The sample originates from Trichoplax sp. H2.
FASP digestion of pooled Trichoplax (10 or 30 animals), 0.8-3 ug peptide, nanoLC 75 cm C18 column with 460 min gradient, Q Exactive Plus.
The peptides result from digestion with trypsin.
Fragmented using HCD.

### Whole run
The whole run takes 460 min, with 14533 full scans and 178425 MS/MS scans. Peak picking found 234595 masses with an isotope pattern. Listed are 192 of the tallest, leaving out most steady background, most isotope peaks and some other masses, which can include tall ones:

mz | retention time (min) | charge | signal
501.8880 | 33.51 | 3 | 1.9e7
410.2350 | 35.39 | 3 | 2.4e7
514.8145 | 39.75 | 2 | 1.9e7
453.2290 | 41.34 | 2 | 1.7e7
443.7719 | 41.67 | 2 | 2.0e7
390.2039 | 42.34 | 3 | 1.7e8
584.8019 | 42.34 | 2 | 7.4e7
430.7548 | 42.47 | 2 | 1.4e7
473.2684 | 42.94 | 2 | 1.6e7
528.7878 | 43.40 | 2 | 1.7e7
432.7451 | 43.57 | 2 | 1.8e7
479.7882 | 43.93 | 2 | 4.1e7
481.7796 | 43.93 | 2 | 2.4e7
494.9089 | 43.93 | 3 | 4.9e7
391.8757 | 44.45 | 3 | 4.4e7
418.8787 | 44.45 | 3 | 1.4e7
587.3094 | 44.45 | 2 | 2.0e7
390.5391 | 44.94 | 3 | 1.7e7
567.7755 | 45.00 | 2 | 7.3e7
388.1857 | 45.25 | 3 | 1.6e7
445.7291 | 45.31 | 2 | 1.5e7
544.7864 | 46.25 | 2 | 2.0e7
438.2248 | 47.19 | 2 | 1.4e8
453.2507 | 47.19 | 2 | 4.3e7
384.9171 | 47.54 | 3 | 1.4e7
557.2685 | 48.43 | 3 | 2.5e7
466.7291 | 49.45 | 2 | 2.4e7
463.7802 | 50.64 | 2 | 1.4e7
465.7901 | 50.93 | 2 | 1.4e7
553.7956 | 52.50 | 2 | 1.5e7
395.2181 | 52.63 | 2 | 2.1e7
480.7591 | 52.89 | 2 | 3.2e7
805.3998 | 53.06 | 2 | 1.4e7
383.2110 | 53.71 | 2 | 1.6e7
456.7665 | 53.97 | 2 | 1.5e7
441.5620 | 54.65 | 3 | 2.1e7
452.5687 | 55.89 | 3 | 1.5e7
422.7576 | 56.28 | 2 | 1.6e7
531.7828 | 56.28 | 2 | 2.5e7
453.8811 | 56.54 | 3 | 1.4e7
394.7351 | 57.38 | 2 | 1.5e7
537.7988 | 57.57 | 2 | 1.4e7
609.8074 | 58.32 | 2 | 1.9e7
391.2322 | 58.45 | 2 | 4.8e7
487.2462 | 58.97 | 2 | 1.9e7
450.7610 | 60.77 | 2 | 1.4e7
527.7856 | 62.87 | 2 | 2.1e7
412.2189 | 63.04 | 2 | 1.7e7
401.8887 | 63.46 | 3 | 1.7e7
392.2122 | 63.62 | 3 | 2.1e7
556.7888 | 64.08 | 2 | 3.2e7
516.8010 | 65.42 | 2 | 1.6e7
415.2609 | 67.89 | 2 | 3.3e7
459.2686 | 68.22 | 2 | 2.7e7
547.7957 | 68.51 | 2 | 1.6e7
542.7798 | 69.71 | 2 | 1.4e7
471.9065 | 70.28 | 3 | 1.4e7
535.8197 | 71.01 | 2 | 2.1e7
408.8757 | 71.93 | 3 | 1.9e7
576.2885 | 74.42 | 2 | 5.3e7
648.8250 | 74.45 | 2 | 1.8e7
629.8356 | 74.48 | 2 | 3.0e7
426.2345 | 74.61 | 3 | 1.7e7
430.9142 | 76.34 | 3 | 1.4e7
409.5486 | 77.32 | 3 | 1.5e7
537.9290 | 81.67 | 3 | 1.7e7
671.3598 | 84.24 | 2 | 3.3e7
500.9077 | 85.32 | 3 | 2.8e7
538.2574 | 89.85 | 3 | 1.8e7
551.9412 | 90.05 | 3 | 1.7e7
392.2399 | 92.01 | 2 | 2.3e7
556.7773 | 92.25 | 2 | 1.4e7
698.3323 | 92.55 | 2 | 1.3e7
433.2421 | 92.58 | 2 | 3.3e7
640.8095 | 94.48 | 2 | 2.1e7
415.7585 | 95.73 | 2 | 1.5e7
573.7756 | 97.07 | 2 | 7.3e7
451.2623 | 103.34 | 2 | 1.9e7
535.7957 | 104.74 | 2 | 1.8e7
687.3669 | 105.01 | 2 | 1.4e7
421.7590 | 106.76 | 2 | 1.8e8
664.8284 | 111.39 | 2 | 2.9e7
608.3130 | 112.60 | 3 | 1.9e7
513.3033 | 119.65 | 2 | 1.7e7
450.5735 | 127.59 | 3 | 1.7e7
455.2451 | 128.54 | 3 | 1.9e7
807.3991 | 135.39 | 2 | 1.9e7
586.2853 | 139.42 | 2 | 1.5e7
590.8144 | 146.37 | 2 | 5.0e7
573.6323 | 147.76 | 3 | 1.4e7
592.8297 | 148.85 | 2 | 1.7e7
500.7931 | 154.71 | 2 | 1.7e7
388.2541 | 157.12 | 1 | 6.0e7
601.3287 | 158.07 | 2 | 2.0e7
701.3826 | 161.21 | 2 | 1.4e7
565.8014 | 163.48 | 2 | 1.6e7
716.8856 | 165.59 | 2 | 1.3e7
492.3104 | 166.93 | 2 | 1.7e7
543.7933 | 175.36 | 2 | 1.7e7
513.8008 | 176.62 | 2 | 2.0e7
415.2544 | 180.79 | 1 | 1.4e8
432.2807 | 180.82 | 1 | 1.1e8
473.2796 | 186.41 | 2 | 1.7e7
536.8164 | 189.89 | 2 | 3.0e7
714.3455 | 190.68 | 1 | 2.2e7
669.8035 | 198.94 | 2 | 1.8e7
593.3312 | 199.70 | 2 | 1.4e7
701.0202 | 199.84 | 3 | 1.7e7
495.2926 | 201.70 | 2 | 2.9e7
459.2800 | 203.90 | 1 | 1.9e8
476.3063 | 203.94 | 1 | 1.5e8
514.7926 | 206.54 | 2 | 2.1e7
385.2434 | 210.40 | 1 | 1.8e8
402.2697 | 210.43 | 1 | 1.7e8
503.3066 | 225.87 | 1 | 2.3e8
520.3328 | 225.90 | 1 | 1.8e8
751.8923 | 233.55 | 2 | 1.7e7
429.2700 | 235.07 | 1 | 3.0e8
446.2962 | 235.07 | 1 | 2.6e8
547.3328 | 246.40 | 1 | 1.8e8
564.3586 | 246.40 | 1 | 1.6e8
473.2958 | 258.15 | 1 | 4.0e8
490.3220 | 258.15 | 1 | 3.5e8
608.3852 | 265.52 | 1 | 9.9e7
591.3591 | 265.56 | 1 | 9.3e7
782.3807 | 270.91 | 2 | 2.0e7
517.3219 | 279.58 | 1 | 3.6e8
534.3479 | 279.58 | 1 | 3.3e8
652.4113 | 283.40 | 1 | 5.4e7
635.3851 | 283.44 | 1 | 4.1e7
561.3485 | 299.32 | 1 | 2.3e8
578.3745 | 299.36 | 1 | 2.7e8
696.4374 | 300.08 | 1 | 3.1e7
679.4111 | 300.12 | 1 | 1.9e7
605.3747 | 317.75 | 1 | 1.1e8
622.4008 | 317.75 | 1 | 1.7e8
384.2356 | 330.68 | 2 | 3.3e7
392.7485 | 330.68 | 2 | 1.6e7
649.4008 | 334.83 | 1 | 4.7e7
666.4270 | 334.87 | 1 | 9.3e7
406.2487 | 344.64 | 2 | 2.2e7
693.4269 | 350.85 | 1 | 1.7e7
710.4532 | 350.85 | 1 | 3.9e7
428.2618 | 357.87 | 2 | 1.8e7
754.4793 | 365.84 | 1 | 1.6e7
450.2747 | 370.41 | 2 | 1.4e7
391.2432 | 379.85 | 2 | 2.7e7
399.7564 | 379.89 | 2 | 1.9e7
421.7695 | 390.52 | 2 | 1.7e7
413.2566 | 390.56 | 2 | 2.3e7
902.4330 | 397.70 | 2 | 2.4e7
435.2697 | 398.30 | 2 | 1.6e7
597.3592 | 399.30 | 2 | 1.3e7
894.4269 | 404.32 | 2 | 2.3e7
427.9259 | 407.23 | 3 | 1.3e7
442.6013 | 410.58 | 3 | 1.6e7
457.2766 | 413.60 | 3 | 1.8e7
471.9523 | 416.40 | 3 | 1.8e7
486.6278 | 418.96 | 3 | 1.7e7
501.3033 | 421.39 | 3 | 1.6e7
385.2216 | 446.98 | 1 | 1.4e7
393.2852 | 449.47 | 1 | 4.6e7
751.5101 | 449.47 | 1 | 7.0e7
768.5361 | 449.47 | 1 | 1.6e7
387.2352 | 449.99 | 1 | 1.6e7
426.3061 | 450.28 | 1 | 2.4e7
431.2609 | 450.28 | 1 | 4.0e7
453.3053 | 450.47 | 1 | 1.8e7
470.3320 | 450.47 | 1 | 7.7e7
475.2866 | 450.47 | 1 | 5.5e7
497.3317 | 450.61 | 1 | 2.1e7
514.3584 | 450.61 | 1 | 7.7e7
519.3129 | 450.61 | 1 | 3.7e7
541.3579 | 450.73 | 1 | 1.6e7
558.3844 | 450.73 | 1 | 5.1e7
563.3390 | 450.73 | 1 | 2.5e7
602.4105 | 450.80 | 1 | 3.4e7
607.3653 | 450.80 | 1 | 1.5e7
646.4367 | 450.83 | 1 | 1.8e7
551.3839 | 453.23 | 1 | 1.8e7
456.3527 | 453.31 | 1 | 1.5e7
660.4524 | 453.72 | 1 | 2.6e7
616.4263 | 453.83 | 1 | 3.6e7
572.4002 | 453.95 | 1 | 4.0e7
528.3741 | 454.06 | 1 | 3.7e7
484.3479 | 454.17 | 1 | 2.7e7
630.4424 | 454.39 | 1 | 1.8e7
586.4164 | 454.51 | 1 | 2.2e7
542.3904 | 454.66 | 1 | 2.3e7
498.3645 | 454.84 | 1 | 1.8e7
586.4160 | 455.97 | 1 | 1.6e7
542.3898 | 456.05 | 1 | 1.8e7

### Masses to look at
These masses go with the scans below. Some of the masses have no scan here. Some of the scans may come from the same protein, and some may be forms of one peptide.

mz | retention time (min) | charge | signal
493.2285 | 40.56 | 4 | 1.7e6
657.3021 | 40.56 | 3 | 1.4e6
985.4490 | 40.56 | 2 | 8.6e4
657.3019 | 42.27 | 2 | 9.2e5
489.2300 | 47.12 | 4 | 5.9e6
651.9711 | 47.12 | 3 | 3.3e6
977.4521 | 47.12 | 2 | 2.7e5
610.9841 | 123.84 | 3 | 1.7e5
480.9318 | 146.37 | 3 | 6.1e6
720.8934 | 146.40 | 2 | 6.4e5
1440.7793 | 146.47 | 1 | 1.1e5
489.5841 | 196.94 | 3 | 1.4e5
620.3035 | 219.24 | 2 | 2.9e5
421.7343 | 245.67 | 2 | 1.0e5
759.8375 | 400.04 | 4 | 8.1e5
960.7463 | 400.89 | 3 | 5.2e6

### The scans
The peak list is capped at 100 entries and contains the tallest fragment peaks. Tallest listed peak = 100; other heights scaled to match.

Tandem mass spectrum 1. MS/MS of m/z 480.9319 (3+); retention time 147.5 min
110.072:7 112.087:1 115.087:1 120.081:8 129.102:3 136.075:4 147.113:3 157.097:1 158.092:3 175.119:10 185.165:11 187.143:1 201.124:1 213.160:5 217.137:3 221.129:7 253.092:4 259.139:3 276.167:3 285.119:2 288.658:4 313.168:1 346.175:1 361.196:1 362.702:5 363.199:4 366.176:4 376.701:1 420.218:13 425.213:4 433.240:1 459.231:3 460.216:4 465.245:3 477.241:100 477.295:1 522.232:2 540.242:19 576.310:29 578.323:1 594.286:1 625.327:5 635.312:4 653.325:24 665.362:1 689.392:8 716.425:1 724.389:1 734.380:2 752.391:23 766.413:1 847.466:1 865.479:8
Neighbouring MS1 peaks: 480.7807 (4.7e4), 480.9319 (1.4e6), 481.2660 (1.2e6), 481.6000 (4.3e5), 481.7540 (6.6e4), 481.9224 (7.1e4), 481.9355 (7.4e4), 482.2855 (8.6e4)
Best match: SSIHDIVLVGGSTR
Estimated confidence: 99%
Source protein: Heat shock cognate protein 70 (TRIADDRAFT_38294, B3S8M5, Trichoplax adhaerens)
Labelled peaks:
H immonium 110.072
R-NH3 immonium 112.087
internal VG-CO 129.102
internal VG 157.097
y(1)-NH3 158.092
y(1) 175.119
internal IV-CO 185.165
internal SI 201.124
internal IV 213.160
internal HD 253.092
y(2)-NH3 259.139
y(2) 276.167
y(6)++ 288.658
y(3)-NH3 346.175
y(3) 363.199
internal IHD 366.176
b(7)++ 376.701
y(4) 420.218
b(4) 425.213
b(8)++ 433.240
y(5)-H2O 459.231
y(5)-NH3 460.216
internal HDIV 465.245
y(5) 477.241
b(5)-H2O 522.232
b(5) 540.242
y(6) 576.310
a(6) 625.327
b(6)-H2O 635.312
b(6) 653.325
y(7) 689.392
b(7)-H2O 734.380
b(7) 752.391
b(8)-H2O 847.466
b(8) 865.479

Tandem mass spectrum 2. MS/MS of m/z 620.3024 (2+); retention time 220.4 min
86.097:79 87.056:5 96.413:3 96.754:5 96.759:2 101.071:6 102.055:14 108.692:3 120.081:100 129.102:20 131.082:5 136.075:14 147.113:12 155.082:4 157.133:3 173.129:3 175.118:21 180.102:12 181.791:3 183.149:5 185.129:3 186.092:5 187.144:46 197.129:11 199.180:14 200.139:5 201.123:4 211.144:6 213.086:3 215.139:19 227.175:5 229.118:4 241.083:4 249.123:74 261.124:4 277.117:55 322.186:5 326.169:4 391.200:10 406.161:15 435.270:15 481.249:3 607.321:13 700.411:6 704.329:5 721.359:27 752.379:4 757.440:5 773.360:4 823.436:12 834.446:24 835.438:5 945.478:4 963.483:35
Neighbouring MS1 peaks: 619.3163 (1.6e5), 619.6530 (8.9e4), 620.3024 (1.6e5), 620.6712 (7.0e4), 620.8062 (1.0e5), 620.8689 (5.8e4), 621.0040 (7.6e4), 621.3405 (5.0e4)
Best match: FEELNGDLFR
Estimated confidence: 99%
Source protein: Heat shock cognate protein 70 (TRIADDRAFT_38294, B3S8M5, Trichoplax adhaerens)
Labelled peaks:
L/I immonium 86.097
N immonium 87.056
E immonium 102.055
F immonium 120.081
y(1) 175.118
internal DL-CO 201.123
internal DL 229.118
a(2) 249.123
b(2) 277.117
y(2) 322.186
b(3) 406.161
y(3) 435.270
y(5) 607.321
y(6)-NH3 704.329
y(6) 721.359
y(7) 834.446
y(8)-H2O 945.478
y(8) 963.483

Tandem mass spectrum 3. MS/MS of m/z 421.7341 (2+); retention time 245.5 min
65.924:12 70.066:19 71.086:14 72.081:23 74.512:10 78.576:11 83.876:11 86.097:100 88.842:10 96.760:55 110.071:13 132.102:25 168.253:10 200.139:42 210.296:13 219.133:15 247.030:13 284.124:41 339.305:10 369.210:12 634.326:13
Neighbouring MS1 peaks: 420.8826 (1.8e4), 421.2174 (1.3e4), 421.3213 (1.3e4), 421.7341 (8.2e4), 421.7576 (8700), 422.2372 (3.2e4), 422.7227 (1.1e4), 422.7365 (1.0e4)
Best match: GVPQIEVT
Estimated confidence: 60%
Source protein: Heat shock cognate protein 70 (TRIADDRAFT_38294, B3S8M5, Trichoplax adhaerens), if the peptide is right
Labelled peaks:
P immonium 70.066
V immonium 72.081
L/I immonium 86.097
y(2) 219.133

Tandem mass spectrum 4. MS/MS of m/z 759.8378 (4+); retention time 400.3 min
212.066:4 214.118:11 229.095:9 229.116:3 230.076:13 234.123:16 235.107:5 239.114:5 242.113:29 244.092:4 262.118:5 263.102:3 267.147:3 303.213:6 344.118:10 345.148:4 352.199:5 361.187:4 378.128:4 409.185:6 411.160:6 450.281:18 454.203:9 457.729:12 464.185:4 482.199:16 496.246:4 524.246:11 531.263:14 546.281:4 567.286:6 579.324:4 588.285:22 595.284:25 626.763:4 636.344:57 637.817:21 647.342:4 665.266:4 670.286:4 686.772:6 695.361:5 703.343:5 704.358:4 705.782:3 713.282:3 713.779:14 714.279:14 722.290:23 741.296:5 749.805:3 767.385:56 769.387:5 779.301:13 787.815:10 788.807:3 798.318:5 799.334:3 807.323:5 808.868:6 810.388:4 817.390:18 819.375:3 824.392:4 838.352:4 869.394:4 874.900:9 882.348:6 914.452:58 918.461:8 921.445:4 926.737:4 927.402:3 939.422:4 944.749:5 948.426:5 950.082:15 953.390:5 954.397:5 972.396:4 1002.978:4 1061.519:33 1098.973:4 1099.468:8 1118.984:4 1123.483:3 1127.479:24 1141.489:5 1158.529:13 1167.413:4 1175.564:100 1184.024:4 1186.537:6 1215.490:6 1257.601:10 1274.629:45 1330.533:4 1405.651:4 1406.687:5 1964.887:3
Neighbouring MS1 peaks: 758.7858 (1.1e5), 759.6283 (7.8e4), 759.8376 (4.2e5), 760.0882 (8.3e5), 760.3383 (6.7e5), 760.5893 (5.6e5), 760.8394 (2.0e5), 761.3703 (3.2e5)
Best match: STAGDTHLGGEDFDNNMVNFFMGEFKR
Estimated confidence: 99%
Source protein: Heat shock cognate protein 70 (TRIADDRAFT_38294, B3S8M5, Trichoplax adhaerens)
Labelled peaks:
internal VN 214.118
internal NN 229.095
internal DN 230.076
internal NF-CO 234.123
internal DF-CO 235.107
internal TH 239.114
b(3)-H2O 242.113
internal AGD 244.092
internal NF 262.118
internal DF 263.102
y(2) 303.213
internal DNN 344.118
internal THL 352.199
internal VNF 361.187
internal DFD 378.128
internal NFF 409.185
internal GDTH 411.160
y(3) 450.281
y(7)++ 457.729
y(8)++ 531.263
y(4) 579.324
y(9)++ 588.285
y(5) 636.344
y(10)++ 637.817
y(11)++ 703.343
y(6) 767.385
b(16)-H2O++ 807.323
y(13)-NH3++ 808.868
y(13)++ 817.390
y(14)++ 874.900
y(7) 914.452
y(15)-H2O++ 939.422
y(15)++ 948.426
y(25)+++ 950.082
y(8) 1061.519
y(18)++ 1098.973
y(18)++ 13C 1099.468
y(19)-NH3++ 1118.984
y(19)++ 1127.479
y(9)-NH3 1158.529
y(9) 1175.564
y(20)++ 1184.024
y(10)-NH3 1257.601
y(10) 1274.629

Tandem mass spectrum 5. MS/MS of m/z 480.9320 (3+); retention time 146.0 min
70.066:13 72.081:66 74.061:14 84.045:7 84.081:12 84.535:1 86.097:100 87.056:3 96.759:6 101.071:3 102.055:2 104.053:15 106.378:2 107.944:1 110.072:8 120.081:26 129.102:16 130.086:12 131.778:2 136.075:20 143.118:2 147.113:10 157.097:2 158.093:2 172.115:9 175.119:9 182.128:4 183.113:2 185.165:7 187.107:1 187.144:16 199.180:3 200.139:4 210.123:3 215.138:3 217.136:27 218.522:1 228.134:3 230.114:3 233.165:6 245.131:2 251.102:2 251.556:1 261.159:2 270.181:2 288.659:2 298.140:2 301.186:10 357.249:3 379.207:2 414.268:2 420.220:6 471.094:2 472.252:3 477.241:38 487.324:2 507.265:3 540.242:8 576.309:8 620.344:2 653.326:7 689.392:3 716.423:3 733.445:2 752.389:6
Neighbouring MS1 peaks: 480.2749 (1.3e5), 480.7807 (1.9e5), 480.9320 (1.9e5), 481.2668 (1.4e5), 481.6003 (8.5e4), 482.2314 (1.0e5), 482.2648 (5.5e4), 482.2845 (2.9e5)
The same precursor as scan 1, but 2 min earlier. Recurring here: scan 1's b(6), b(7), y(1), y(4), y(5), y(6), y(6)++ and y(7).
Best match: SSIHDIVLVGGSTR
Estimated confidence: 99%
Source protein: Heat shock cognate protein 70 (TRIADDRAFT_38294, B3S8M5, Trichoplax adhaerens)
Labelled peaks:
V immonium 72.081
T immonium 74.061
L/I immonium 86.097
H immonium 110.072
internal VG-CO 129.102
internal VG 157.097
y(1)-NH3 158.093
y(1) 175.119
internal LVG 270.181
y(6)++ 288.659
y(4) 420.220
y(5) 477.241
b(5) 540.242
y(6) 576.309
b(6) 653.326
y(7) 689.392
b(7) 752.389

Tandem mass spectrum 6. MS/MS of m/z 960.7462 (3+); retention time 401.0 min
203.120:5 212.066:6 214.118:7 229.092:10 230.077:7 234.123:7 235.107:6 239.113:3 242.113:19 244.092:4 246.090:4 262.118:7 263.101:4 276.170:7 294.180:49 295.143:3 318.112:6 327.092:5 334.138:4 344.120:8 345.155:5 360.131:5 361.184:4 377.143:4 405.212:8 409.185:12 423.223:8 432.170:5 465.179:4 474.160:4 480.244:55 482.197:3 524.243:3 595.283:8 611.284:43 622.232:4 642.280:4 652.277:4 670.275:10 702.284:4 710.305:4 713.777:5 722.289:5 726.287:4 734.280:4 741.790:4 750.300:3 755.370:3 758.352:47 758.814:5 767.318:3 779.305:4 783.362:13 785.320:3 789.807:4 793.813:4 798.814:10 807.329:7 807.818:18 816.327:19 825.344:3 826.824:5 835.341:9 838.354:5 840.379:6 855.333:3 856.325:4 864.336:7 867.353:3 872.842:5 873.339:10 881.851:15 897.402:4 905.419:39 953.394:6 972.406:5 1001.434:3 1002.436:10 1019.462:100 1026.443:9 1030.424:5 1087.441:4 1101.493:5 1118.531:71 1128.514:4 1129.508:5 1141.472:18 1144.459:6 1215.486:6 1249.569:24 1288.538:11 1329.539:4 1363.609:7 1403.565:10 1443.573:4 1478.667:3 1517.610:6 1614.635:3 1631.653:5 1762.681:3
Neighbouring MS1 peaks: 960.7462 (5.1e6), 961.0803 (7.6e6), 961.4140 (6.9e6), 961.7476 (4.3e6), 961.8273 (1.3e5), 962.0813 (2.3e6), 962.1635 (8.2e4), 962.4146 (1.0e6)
Compared with scan 4, this peptide measures about 156.11 Da lighter. Moved by the same mass: that scan's y(3) to 294.180 (y(2) here), y(4) to 423.223 (y(3) here), y(5) to 480.244 (y(4) here), y(6) to 611.284 (y(5) here), y(7) to 758.352 (y(6) here).
Best match: STAGDTHLGGEDFDNNMVNFFMGEFK
Estimated confidence: 99%
Source protein: Heat shock cognate protein 70 (TRIADDRAFT_38294, B3S8M5, Trichoplax adhaerens)
Labelled peaks:
internal VN 214.118
internal NN 229.092
internal DN 230.077
internal NF-CO 234.123
internal DF-CO 235.107
internal TH 239.113
b(3)-H2O 242.113
internal AGD 244.092
internal NM 246.090
internal NF 262.118
internal DF 263.101
y(2)-H2O 276.170
y(2) 294.180
internal FF 295.143
internal MGE 318.112
internal GEF 334.138
internal DNN 344.120
internal NMV 345.155
internal NNM 360.131
internal VNF 361.184
internal FDN 377.143
y(3)-H2O 405.212
internal NFF 409.185
y(3) 423.223
b(5) 432.170
internal FMGE 465.179
y(4) 480.244
y(5) 611.284
a(7) 642.280
b(7) 670.275
b(14)++ 702.284
b(15)-H2O++ 750.300
a(8) 755.370
y(6) 758.352
b(8) 783.362
b(16)-H2O++ 807.329
b(16)-NH3++ 807.818
b(16)++ 816.327
b(9) 840.379
b(17)-H2O++ 872.842
b(17)-NH3++ 873.339
b(17)++ 881.851
b(10) 897.402
y(7) 905.419
y(8)-NH3 1002.436
y(8) 1019.462
b(11) 1026.443
y(9)-NH3 1101.493
y(9) 1118.531
b(12) 1141.472
y(10) 1249.569
b(13) 1288.538
y(11) 1363.609
b(14) 1403.565
b(15) 1517.610
b(16)-NH3 1614.635
b(16) 1631.653
b(17) 1762.681

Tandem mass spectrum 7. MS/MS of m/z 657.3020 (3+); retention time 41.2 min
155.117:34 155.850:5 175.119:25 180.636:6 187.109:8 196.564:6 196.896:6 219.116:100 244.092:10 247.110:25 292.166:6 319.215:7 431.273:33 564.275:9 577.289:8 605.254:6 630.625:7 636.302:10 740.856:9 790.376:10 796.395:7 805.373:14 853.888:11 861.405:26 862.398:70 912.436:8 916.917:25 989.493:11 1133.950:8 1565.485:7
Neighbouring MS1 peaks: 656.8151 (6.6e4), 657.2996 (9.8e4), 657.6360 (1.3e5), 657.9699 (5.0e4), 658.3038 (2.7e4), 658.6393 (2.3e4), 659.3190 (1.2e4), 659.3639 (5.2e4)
Best match: M[Oxidation]VNEAEQYKAEDDKQR
Estimated confidence: 99%
Source protein: Heat shock cognate protein 70 (TRIADDRAFT_38294, B3S8M5, Trichoplax adhaerens)
Labelled peaks:
y(1) 175.119
a(2) 219.116
internal NE 244.092
b(2) 247.110
internal YK 292.166
y(3) 431.273
y(12)++ 740.856
y(6) 790.376
y(13)++ 805.373
y(14)-NH3++ 853.888
y(7) 861.405
y(14)++ 862.398
y(8) 989.493

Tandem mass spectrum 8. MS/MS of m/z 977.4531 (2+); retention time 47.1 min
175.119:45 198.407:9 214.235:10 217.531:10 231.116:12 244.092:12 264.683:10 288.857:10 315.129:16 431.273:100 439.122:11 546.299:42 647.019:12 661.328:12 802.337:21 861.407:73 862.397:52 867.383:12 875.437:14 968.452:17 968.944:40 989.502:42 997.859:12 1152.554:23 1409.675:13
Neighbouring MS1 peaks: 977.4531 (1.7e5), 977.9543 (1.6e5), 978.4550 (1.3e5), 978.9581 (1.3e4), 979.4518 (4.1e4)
Relative to scan 7, the neutral mass is about 15.99 Da lighter. Shared peaks include scan 7's y(1), y(3), y(7), y(8) and y(14)++. Moved by the same mass: that scan's b(2) to 231.116.
Best match: MVNEAEQYKAEDDKQR
Estimated confidence: 99%
Source protein: Heat shock cognate protein 70 (TRIADDRAFT_38294, B3S8M5, Trichoplax adhaerens)
Labelled peaks:
y(1) 175.119
b(2) 231.116
internal NE 244.092
internal NEA 315.129
y(3) 431.273
y(4) 546.299
y(5) 661.328
b(7) 802.337
y(7) 861.407
y(14)++ 862.397
p-H2O++ 968.452
p-NH3++ 968.944
y(8) 989.502
y(9) 1152.554
y(11) 1409.675

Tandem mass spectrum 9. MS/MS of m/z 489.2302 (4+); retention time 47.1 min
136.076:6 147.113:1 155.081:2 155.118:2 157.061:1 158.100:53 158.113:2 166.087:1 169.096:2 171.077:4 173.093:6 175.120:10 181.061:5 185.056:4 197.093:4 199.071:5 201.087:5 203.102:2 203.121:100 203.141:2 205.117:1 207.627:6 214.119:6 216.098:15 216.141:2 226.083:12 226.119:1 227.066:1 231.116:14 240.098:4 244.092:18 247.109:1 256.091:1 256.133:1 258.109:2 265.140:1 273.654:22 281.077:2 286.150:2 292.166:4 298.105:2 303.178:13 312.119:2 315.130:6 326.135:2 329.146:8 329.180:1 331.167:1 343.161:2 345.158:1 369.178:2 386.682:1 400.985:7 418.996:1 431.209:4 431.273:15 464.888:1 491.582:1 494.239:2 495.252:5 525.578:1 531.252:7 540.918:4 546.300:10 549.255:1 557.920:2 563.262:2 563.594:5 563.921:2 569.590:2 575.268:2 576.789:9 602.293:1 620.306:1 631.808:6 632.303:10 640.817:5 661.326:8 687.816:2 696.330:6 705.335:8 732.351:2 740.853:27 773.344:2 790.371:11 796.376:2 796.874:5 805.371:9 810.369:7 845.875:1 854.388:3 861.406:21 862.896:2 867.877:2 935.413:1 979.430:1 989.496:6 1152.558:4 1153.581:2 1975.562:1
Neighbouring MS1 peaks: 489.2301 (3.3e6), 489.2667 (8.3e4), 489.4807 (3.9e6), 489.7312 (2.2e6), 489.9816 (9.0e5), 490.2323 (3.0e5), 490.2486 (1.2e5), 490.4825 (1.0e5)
Same neutral mass as scan 8, in a different charge state and at about the same time. Recurring here: scan 8's b(2), y(1), y(3), y(4), y(5), y(7), y(8) and y(9).
Best match: MVNEAEQYKAEDDKQR
Estimated confidence: 99%
Source protein: Heat shock cognate protein 70 (TRIADDRAFT_38294, B3S8M5, Trichoplax adhaerens)
Labelled peaks:
Y immonium 136.076
internal EA-CO 173.093
y(1) 175.120
internal EA 201.087
a(2) 203.121
y(3)-NH3++ 207.627
internal VN 214.119
internal NE-CO 216.098
y(3)++ 216.141
internal NE-H2O 226.083
b(2) 231.116
internal EQ-H2O 240.098
internal NE 244.092
internal EQ 258.109
y(4)-NH3++ 265.140
y(4)++ 273.654
y(2)-NH3 286.150
internal YK 292.166
y(2) 303.178
internal NEA 315.130
internal AEQ 329.146
internal KAE 329.180
y(5)++ 331.167
internal VNE 343.161
b(3) 345.158
y(6)-H2O++ 386.682
y(7)++ 431.209
y(3) 431.273
y(12)+++ 494.239
y(8)++ 495.252
y(4) 546.300
y(14)+++ 575.268
y(9)++ 576.789
y(10)-H2O++ 631.808
y(10)-NH3++ 632.303
y(10)++ 640.817
y(5) 661.326
y(11)-H2O++ 696.330
y(11)++ 705.335
y(12)-NH3++ 732.351
y(12)++ 740.853
y(6)-NH3 773.344
y(6) 790.371
y(13)-H2O++ 796.376
y(13)++ 805.371
y(7) 861.406
y(8) 989.496
y(9) 1152.558

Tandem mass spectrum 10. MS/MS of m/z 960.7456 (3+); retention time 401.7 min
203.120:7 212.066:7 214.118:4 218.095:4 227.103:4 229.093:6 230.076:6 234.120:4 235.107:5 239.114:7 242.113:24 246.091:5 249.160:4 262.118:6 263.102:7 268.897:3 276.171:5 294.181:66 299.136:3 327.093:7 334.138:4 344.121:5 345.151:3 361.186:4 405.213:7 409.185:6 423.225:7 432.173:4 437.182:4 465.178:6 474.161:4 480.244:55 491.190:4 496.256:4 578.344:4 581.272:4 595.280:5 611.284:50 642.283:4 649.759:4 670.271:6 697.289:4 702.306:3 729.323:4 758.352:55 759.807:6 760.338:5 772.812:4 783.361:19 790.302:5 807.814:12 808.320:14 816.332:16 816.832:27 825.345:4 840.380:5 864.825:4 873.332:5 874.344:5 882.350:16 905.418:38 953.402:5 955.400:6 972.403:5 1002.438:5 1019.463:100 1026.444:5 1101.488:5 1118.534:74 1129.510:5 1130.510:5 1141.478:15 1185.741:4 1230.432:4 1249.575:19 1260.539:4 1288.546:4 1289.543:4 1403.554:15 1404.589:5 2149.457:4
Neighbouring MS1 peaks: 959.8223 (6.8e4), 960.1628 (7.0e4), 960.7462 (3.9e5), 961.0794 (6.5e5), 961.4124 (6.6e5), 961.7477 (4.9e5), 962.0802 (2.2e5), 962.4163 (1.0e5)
The same precursor as scan 6. The peaks in common include that scan's y(3), y(4), y(5), y(6), y(7), y(8), y(9) and y(10).
Best match: STAGDTHLGGEDFDNNMVNFFMGEFK
Estimated confidence: 99%
Source protein: Heat shock cognate protein 70 (TRIADDRAFT_38294, B3S8M5, Trichoplax adhaerens)
Labelled peaks:
internal VN 214.118
internal NM-CO 218.095
internal NN 229.093
internal DN 230.076
internal DF-CO 235.107
internal TH 239.114
b(3)-H2O 242.113
internal NM 246.091
internal NF 262.118
internal DF 263.102
y(2)-H2O 276.171
y(2) 294.181
b(4)-H2O 299.136
internal GEF 334.138
internal DNN 344.121
internal VNF 361.186
y(3)-H2O 405.213
internal NFF 409.185
y(3) 423.225
b(5) 432.173
internal FMGE 465.178
y(4) 480.244
internal FDNN 491.190
y(5) 611.284
a(7) 642.283
b(7) 670.271
y(6) 758.352
b(8) 783.361
b(16)-NH3++ 807.814
b(16)-NH3++ 13C 808.320
b(16)++ 816.332
b(16)++ 13C 816.832
b(9) 840.380
b(17)-NH3++ 873.332
y(7) 905.418
y(8)-NH3 1002.438
y(8) 1019.463
b(11) 1026.444
y(9)-NH3 1101.488
y(9) 1118.534
b(12) 1141.478
y(10) 1249.575
a(13) 1260.539
b(13) 1288.546
b(13) 13C 1289.543
b(14) 1403.554

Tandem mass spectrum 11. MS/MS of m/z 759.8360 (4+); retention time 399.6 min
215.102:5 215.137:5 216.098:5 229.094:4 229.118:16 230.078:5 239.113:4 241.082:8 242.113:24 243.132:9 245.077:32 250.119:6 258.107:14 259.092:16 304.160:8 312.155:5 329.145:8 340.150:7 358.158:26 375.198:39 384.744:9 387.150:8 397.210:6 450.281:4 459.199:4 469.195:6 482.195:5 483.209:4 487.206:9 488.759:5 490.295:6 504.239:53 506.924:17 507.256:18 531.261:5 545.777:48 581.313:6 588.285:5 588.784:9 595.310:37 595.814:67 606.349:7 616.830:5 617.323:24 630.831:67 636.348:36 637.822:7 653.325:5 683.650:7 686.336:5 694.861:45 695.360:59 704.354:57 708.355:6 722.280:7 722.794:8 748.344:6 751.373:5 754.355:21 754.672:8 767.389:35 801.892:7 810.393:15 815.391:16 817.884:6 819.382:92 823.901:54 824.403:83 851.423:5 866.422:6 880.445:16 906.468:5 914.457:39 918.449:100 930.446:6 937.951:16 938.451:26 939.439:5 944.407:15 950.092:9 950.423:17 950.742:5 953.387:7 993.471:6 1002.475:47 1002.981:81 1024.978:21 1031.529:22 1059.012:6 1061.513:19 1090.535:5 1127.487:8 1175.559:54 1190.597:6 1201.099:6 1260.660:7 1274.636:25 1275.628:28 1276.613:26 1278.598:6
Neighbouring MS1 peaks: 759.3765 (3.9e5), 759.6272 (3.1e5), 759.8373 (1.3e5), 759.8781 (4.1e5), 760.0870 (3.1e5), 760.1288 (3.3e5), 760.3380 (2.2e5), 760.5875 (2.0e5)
The same precursor as scan 4. Shared peaks include that scan's y(8), y(8)++, y(9), y(9)++, y(10), y(10)++, y(19)++ and y(25)+++.
Best match: STAGDTHLGGEDFDNNMVNFFMGEFKR
Estimated confidence: 90%
Source protein: Heat shock cognate protein 70 (TRIADDRAFT_38294, B3S8M5, Trichoplax adhaerens)
Labelled peaks:
b(3)-H2O 242.113
y(6)-H2O++ 375.198
y(3) 450.281
y(8)++ 531.261
y(9)++ 588.285
y(5) 636.348
y(10)++ 637.822
y(6) 767.389
y(7) 914.457
y(15)-H2O++ 939.439
y(25)+++ 950.092
y(25)+++ 13C 950.423
y(8) 1061.513
y(19)++ 1127.487
y(9) 1175.559
y(10) 1274.636
y(10) 13C 1275.628

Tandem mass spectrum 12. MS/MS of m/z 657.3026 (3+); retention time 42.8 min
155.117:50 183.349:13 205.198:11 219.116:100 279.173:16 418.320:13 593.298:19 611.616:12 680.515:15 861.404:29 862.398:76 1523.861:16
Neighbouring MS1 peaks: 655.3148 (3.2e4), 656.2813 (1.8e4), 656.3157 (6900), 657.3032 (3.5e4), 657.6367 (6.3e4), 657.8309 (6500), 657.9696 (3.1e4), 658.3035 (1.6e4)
Best match: M[Oxidation]VNEAEQYKAEDDKQR
Estimated confidence: 60%
Source protein: Heat shock cognate protein 70 (TRIADDRAFT_38294, B3S8M5, Trichoplax adhaerens), if the peptide is right
Labelled peaks:
a(2) 219.116
y(7) 861.404
y(14)++ 862.398

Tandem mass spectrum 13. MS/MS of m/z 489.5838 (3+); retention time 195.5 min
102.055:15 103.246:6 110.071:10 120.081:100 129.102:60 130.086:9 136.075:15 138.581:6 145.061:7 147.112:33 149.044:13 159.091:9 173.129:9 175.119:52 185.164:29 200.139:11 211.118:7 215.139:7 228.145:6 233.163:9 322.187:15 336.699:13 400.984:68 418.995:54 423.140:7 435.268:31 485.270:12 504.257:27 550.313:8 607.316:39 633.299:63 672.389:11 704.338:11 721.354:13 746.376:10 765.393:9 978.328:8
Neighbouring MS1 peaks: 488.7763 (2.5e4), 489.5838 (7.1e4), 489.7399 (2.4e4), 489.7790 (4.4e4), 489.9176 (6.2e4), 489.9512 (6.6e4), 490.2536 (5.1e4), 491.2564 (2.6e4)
Relative to scan 2, the neutral mass is about 227.14 Da heavier. The peaks in common include scan 2's y(1), y(2), y(3), y(5) and y(6). Moved by the same mass: scan 2's b(2) to 504.257 (b(4) here), b(3) to 633.299 (b(5) here).
Best match: ARFEELNGDLFR
Estimated confidence: 99%
Source protein: Heat shock cognate protein 70 (TRIADDRAFT_38294, B3S8M5, Trichoplax adhaerens)
Labelled peaks:
E immonium 102.055
F immonium 120.081
y(1) 175.119
b(2)-NH3 211.118
b(2) 228.145
y(2) 322.187
y(3) 435.268
b(4) 504.257
y(5) 607.316
b(5) 633.299
y(6)-NH3 704.338
y(6) 721.354
b(6) 746.376

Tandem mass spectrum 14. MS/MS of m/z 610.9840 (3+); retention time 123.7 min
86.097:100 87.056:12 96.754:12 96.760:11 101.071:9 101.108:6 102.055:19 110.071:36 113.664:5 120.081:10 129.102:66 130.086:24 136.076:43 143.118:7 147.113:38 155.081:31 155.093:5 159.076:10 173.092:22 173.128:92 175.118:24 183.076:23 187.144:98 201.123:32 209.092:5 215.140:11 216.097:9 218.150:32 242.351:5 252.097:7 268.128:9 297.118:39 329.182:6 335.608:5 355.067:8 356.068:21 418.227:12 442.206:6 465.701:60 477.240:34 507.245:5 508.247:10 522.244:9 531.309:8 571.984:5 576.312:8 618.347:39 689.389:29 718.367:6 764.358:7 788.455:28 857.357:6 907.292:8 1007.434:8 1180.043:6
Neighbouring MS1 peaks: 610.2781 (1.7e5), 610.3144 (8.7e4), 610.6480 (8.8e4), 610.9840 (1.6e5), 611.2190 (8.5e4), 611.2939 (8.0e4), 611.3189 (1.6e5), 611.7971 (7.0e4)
Compared with scan 5, the neutral mass is about 390.16 Da heavier. Recurring here: scan 5's y(1), y(5), y(6) and y(7).
Best match: M[Oxidation]DKSSIHDIVLVGGSTR
Estimated confidence: 90%
Source protein: Heat shock cognate protein 70 (TRIADDRAFT_38294, B3S8M5, Trichoplax adhaerens)
Labelled peaks:
L/I immonium 86.097
K immonium 101.108
H immonium 110.071
y(1) 175.118
b(8)++ 465.701
y(5) 477.240
b(9)++ 522.244
y(6) 576.312
y(7) 689.389
y(8) 788.455

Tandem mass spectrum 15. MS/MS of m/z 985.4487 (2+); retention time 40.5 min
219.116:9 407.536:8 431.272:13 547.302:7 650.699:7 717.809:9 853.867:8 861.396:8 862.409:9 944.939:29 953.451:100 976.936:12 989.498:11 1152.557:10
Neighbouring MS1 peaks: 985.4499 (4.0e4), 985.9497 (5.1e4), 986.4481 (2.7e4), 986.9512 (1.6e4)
Same neutral mass as scan 7, in a different charge state. Recurring here: that scan's y(3), y(7), y(8) and y(14)++.
Best match: M[Oxidation]VNEAEQYKAEDDKQR
Estimated confidence: 90%
Source protein: Heat shock cognate protein 70 (TRIADDRAFT_38294, B3S8M5, Trichoplax adhaerens)
Labelled peaks:
a(2) 219.116
y(3) 431.272
y(7) 861.396
y(14)++ 862.409
p-CH4SO++ 953.451
p-NH3++ 976.936
y(8) 989.498
y(9) 1152.557

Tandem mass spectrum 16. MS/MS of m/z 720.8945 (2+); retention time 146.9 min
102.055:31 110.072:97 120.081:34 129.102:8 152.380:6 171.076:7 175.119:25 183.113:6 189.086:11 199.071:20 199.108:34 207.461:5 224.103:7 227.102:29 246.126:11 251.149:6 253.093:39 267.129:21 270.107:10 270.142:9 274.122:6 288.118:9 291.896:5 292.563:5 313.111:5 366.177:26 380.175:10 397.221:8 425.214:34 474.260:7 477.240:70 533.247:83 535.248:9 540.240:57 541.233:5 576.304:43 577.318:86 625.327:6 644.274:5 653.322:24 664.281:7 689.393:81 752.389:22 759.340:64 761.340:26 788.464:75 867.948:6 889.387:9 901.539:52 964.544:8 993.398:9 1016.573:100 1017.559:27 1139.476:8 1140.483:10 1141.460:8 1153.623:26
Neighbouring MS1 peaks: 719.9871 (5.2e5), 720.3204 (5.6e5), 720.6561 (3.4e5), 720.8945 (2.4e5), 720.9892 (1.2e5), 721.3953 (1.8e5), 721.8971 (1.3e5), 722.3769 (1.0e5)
The same neutral mass as scan 5, in a different charge state. The peaks in common include that scan's b(5), b(6), b(7), y(1), y(5), y(6) and y(7).
Best match: SSIHDIVLVGGSTR
Estimated confidence: 99%
Source protein: Heat shock cognate protein 70 (TRIADDRAFT_38294, B3S8M5, Trichoplax adhaerens)
Labelled peaks:
H immonium 110.072
internal ST-H2O 171.076
y(1) 175.119
internal ST 189.086
internal IH 251.149
internal HD 253.093
b(3)-H2O 270.142
internal IHD 366.177
a(4) 397.221
b(4) 425.214
y(5) 477.240
b(5) 540.240
y(6) 576.304
y(11)++ 577.318
a(6) 625.327
b(6) 653.322
y(7) 689.393
b(7) 752.389
y(8) 788.464
y(9) 901.539
b(9) 964.544
y(10) 1016.573
y(11) 1153.623

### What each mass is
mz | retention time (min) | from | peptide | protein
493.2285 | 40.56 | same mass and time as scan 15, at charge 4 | M[Oxidation]VNEAEQYKAEDDKQR | Heat shock cognate protein 70 (B3S8M5)
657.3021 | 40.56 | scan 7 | M[Oxidation]VNEAEQYKAEDDKQR | Heat shock cognate protein 70 (B3S8M5)
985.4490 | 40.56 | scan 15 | M[Oxidation]VNEAEQYKAEDDKQR | Heat shock cognate protein 70 (B3S8M5)
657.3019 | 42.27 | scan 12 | M[Oxidation]VNEAEQYKAEDDKQR (uncertain) | Heat shock cognate protein 70 (B3S8M5), if the peptide is right
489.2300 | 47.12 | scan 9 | MVNEAEQYKAEDDKQR | Heat shock cognate protein 70 (B3S8M5)
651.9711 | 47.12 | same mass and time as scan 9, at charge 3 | MVNEAEQYKAEDDKQR | Heat shock cognate protein 70 (B3S8M5)
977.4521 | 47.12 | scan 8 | MVNEAEQYKAEDDKQR | Heat shock cognate protein 70 (B3S8M5)
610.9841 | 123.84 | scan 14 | M[Oxidation]DKSSIHDIVLVGGSTR | Heat shock cognate protein 70 (B3S8M5)
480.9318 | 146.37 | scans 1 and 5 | SSIHDIVLVGGSTR | Heat shock cognate protein 70 (B3S8M5)
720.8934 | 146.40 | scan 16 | SSIHDIVLVGGSTR | Heat shock cognate protein 70 (B3S8M5)
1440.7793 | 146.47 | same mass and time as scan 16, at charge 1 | SSIHDIVLVGGSTR | Heat shock cognate protein 70 (B3S8M5)
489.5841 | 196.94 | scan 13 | ARFEELNGDLFR | Heat shock cognate protein 70 (B3S8M5)
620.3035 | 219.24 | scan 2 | FEELNGDLFR | Heat shock cognate protein 70 (B3S8M5)
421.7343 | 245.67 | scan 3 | GVPQIEVT (uncertain) | Heat shock cognate protein 70 (B3S8M5), if the peptide is right
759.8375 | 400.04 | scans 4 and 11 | STAGDTHLGGEDFDNNMVNFFMGEFKR | Heat shock cognate protein 70 (B3S8M5)
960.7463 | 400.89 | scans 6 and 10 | STAGDTHLGGEDFDNNMVNFFMGEFK | Heat shock cognate protein 70 (B3S8M5)

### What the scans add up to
- Scans 1, 2, 4, 5, 6, 7, 8, 9, 10, 11, 13, 14, 15 and 16: 7 peptides of Heat shock cognate protein 70 (TRIADDRAFT_38294, B3S8M5, Trichoplax adhaerens). These scans cover residues 221-247, 300-311, 326-342 and 518-533 of its 659 residues. Scans 3 and 12 may belong here too.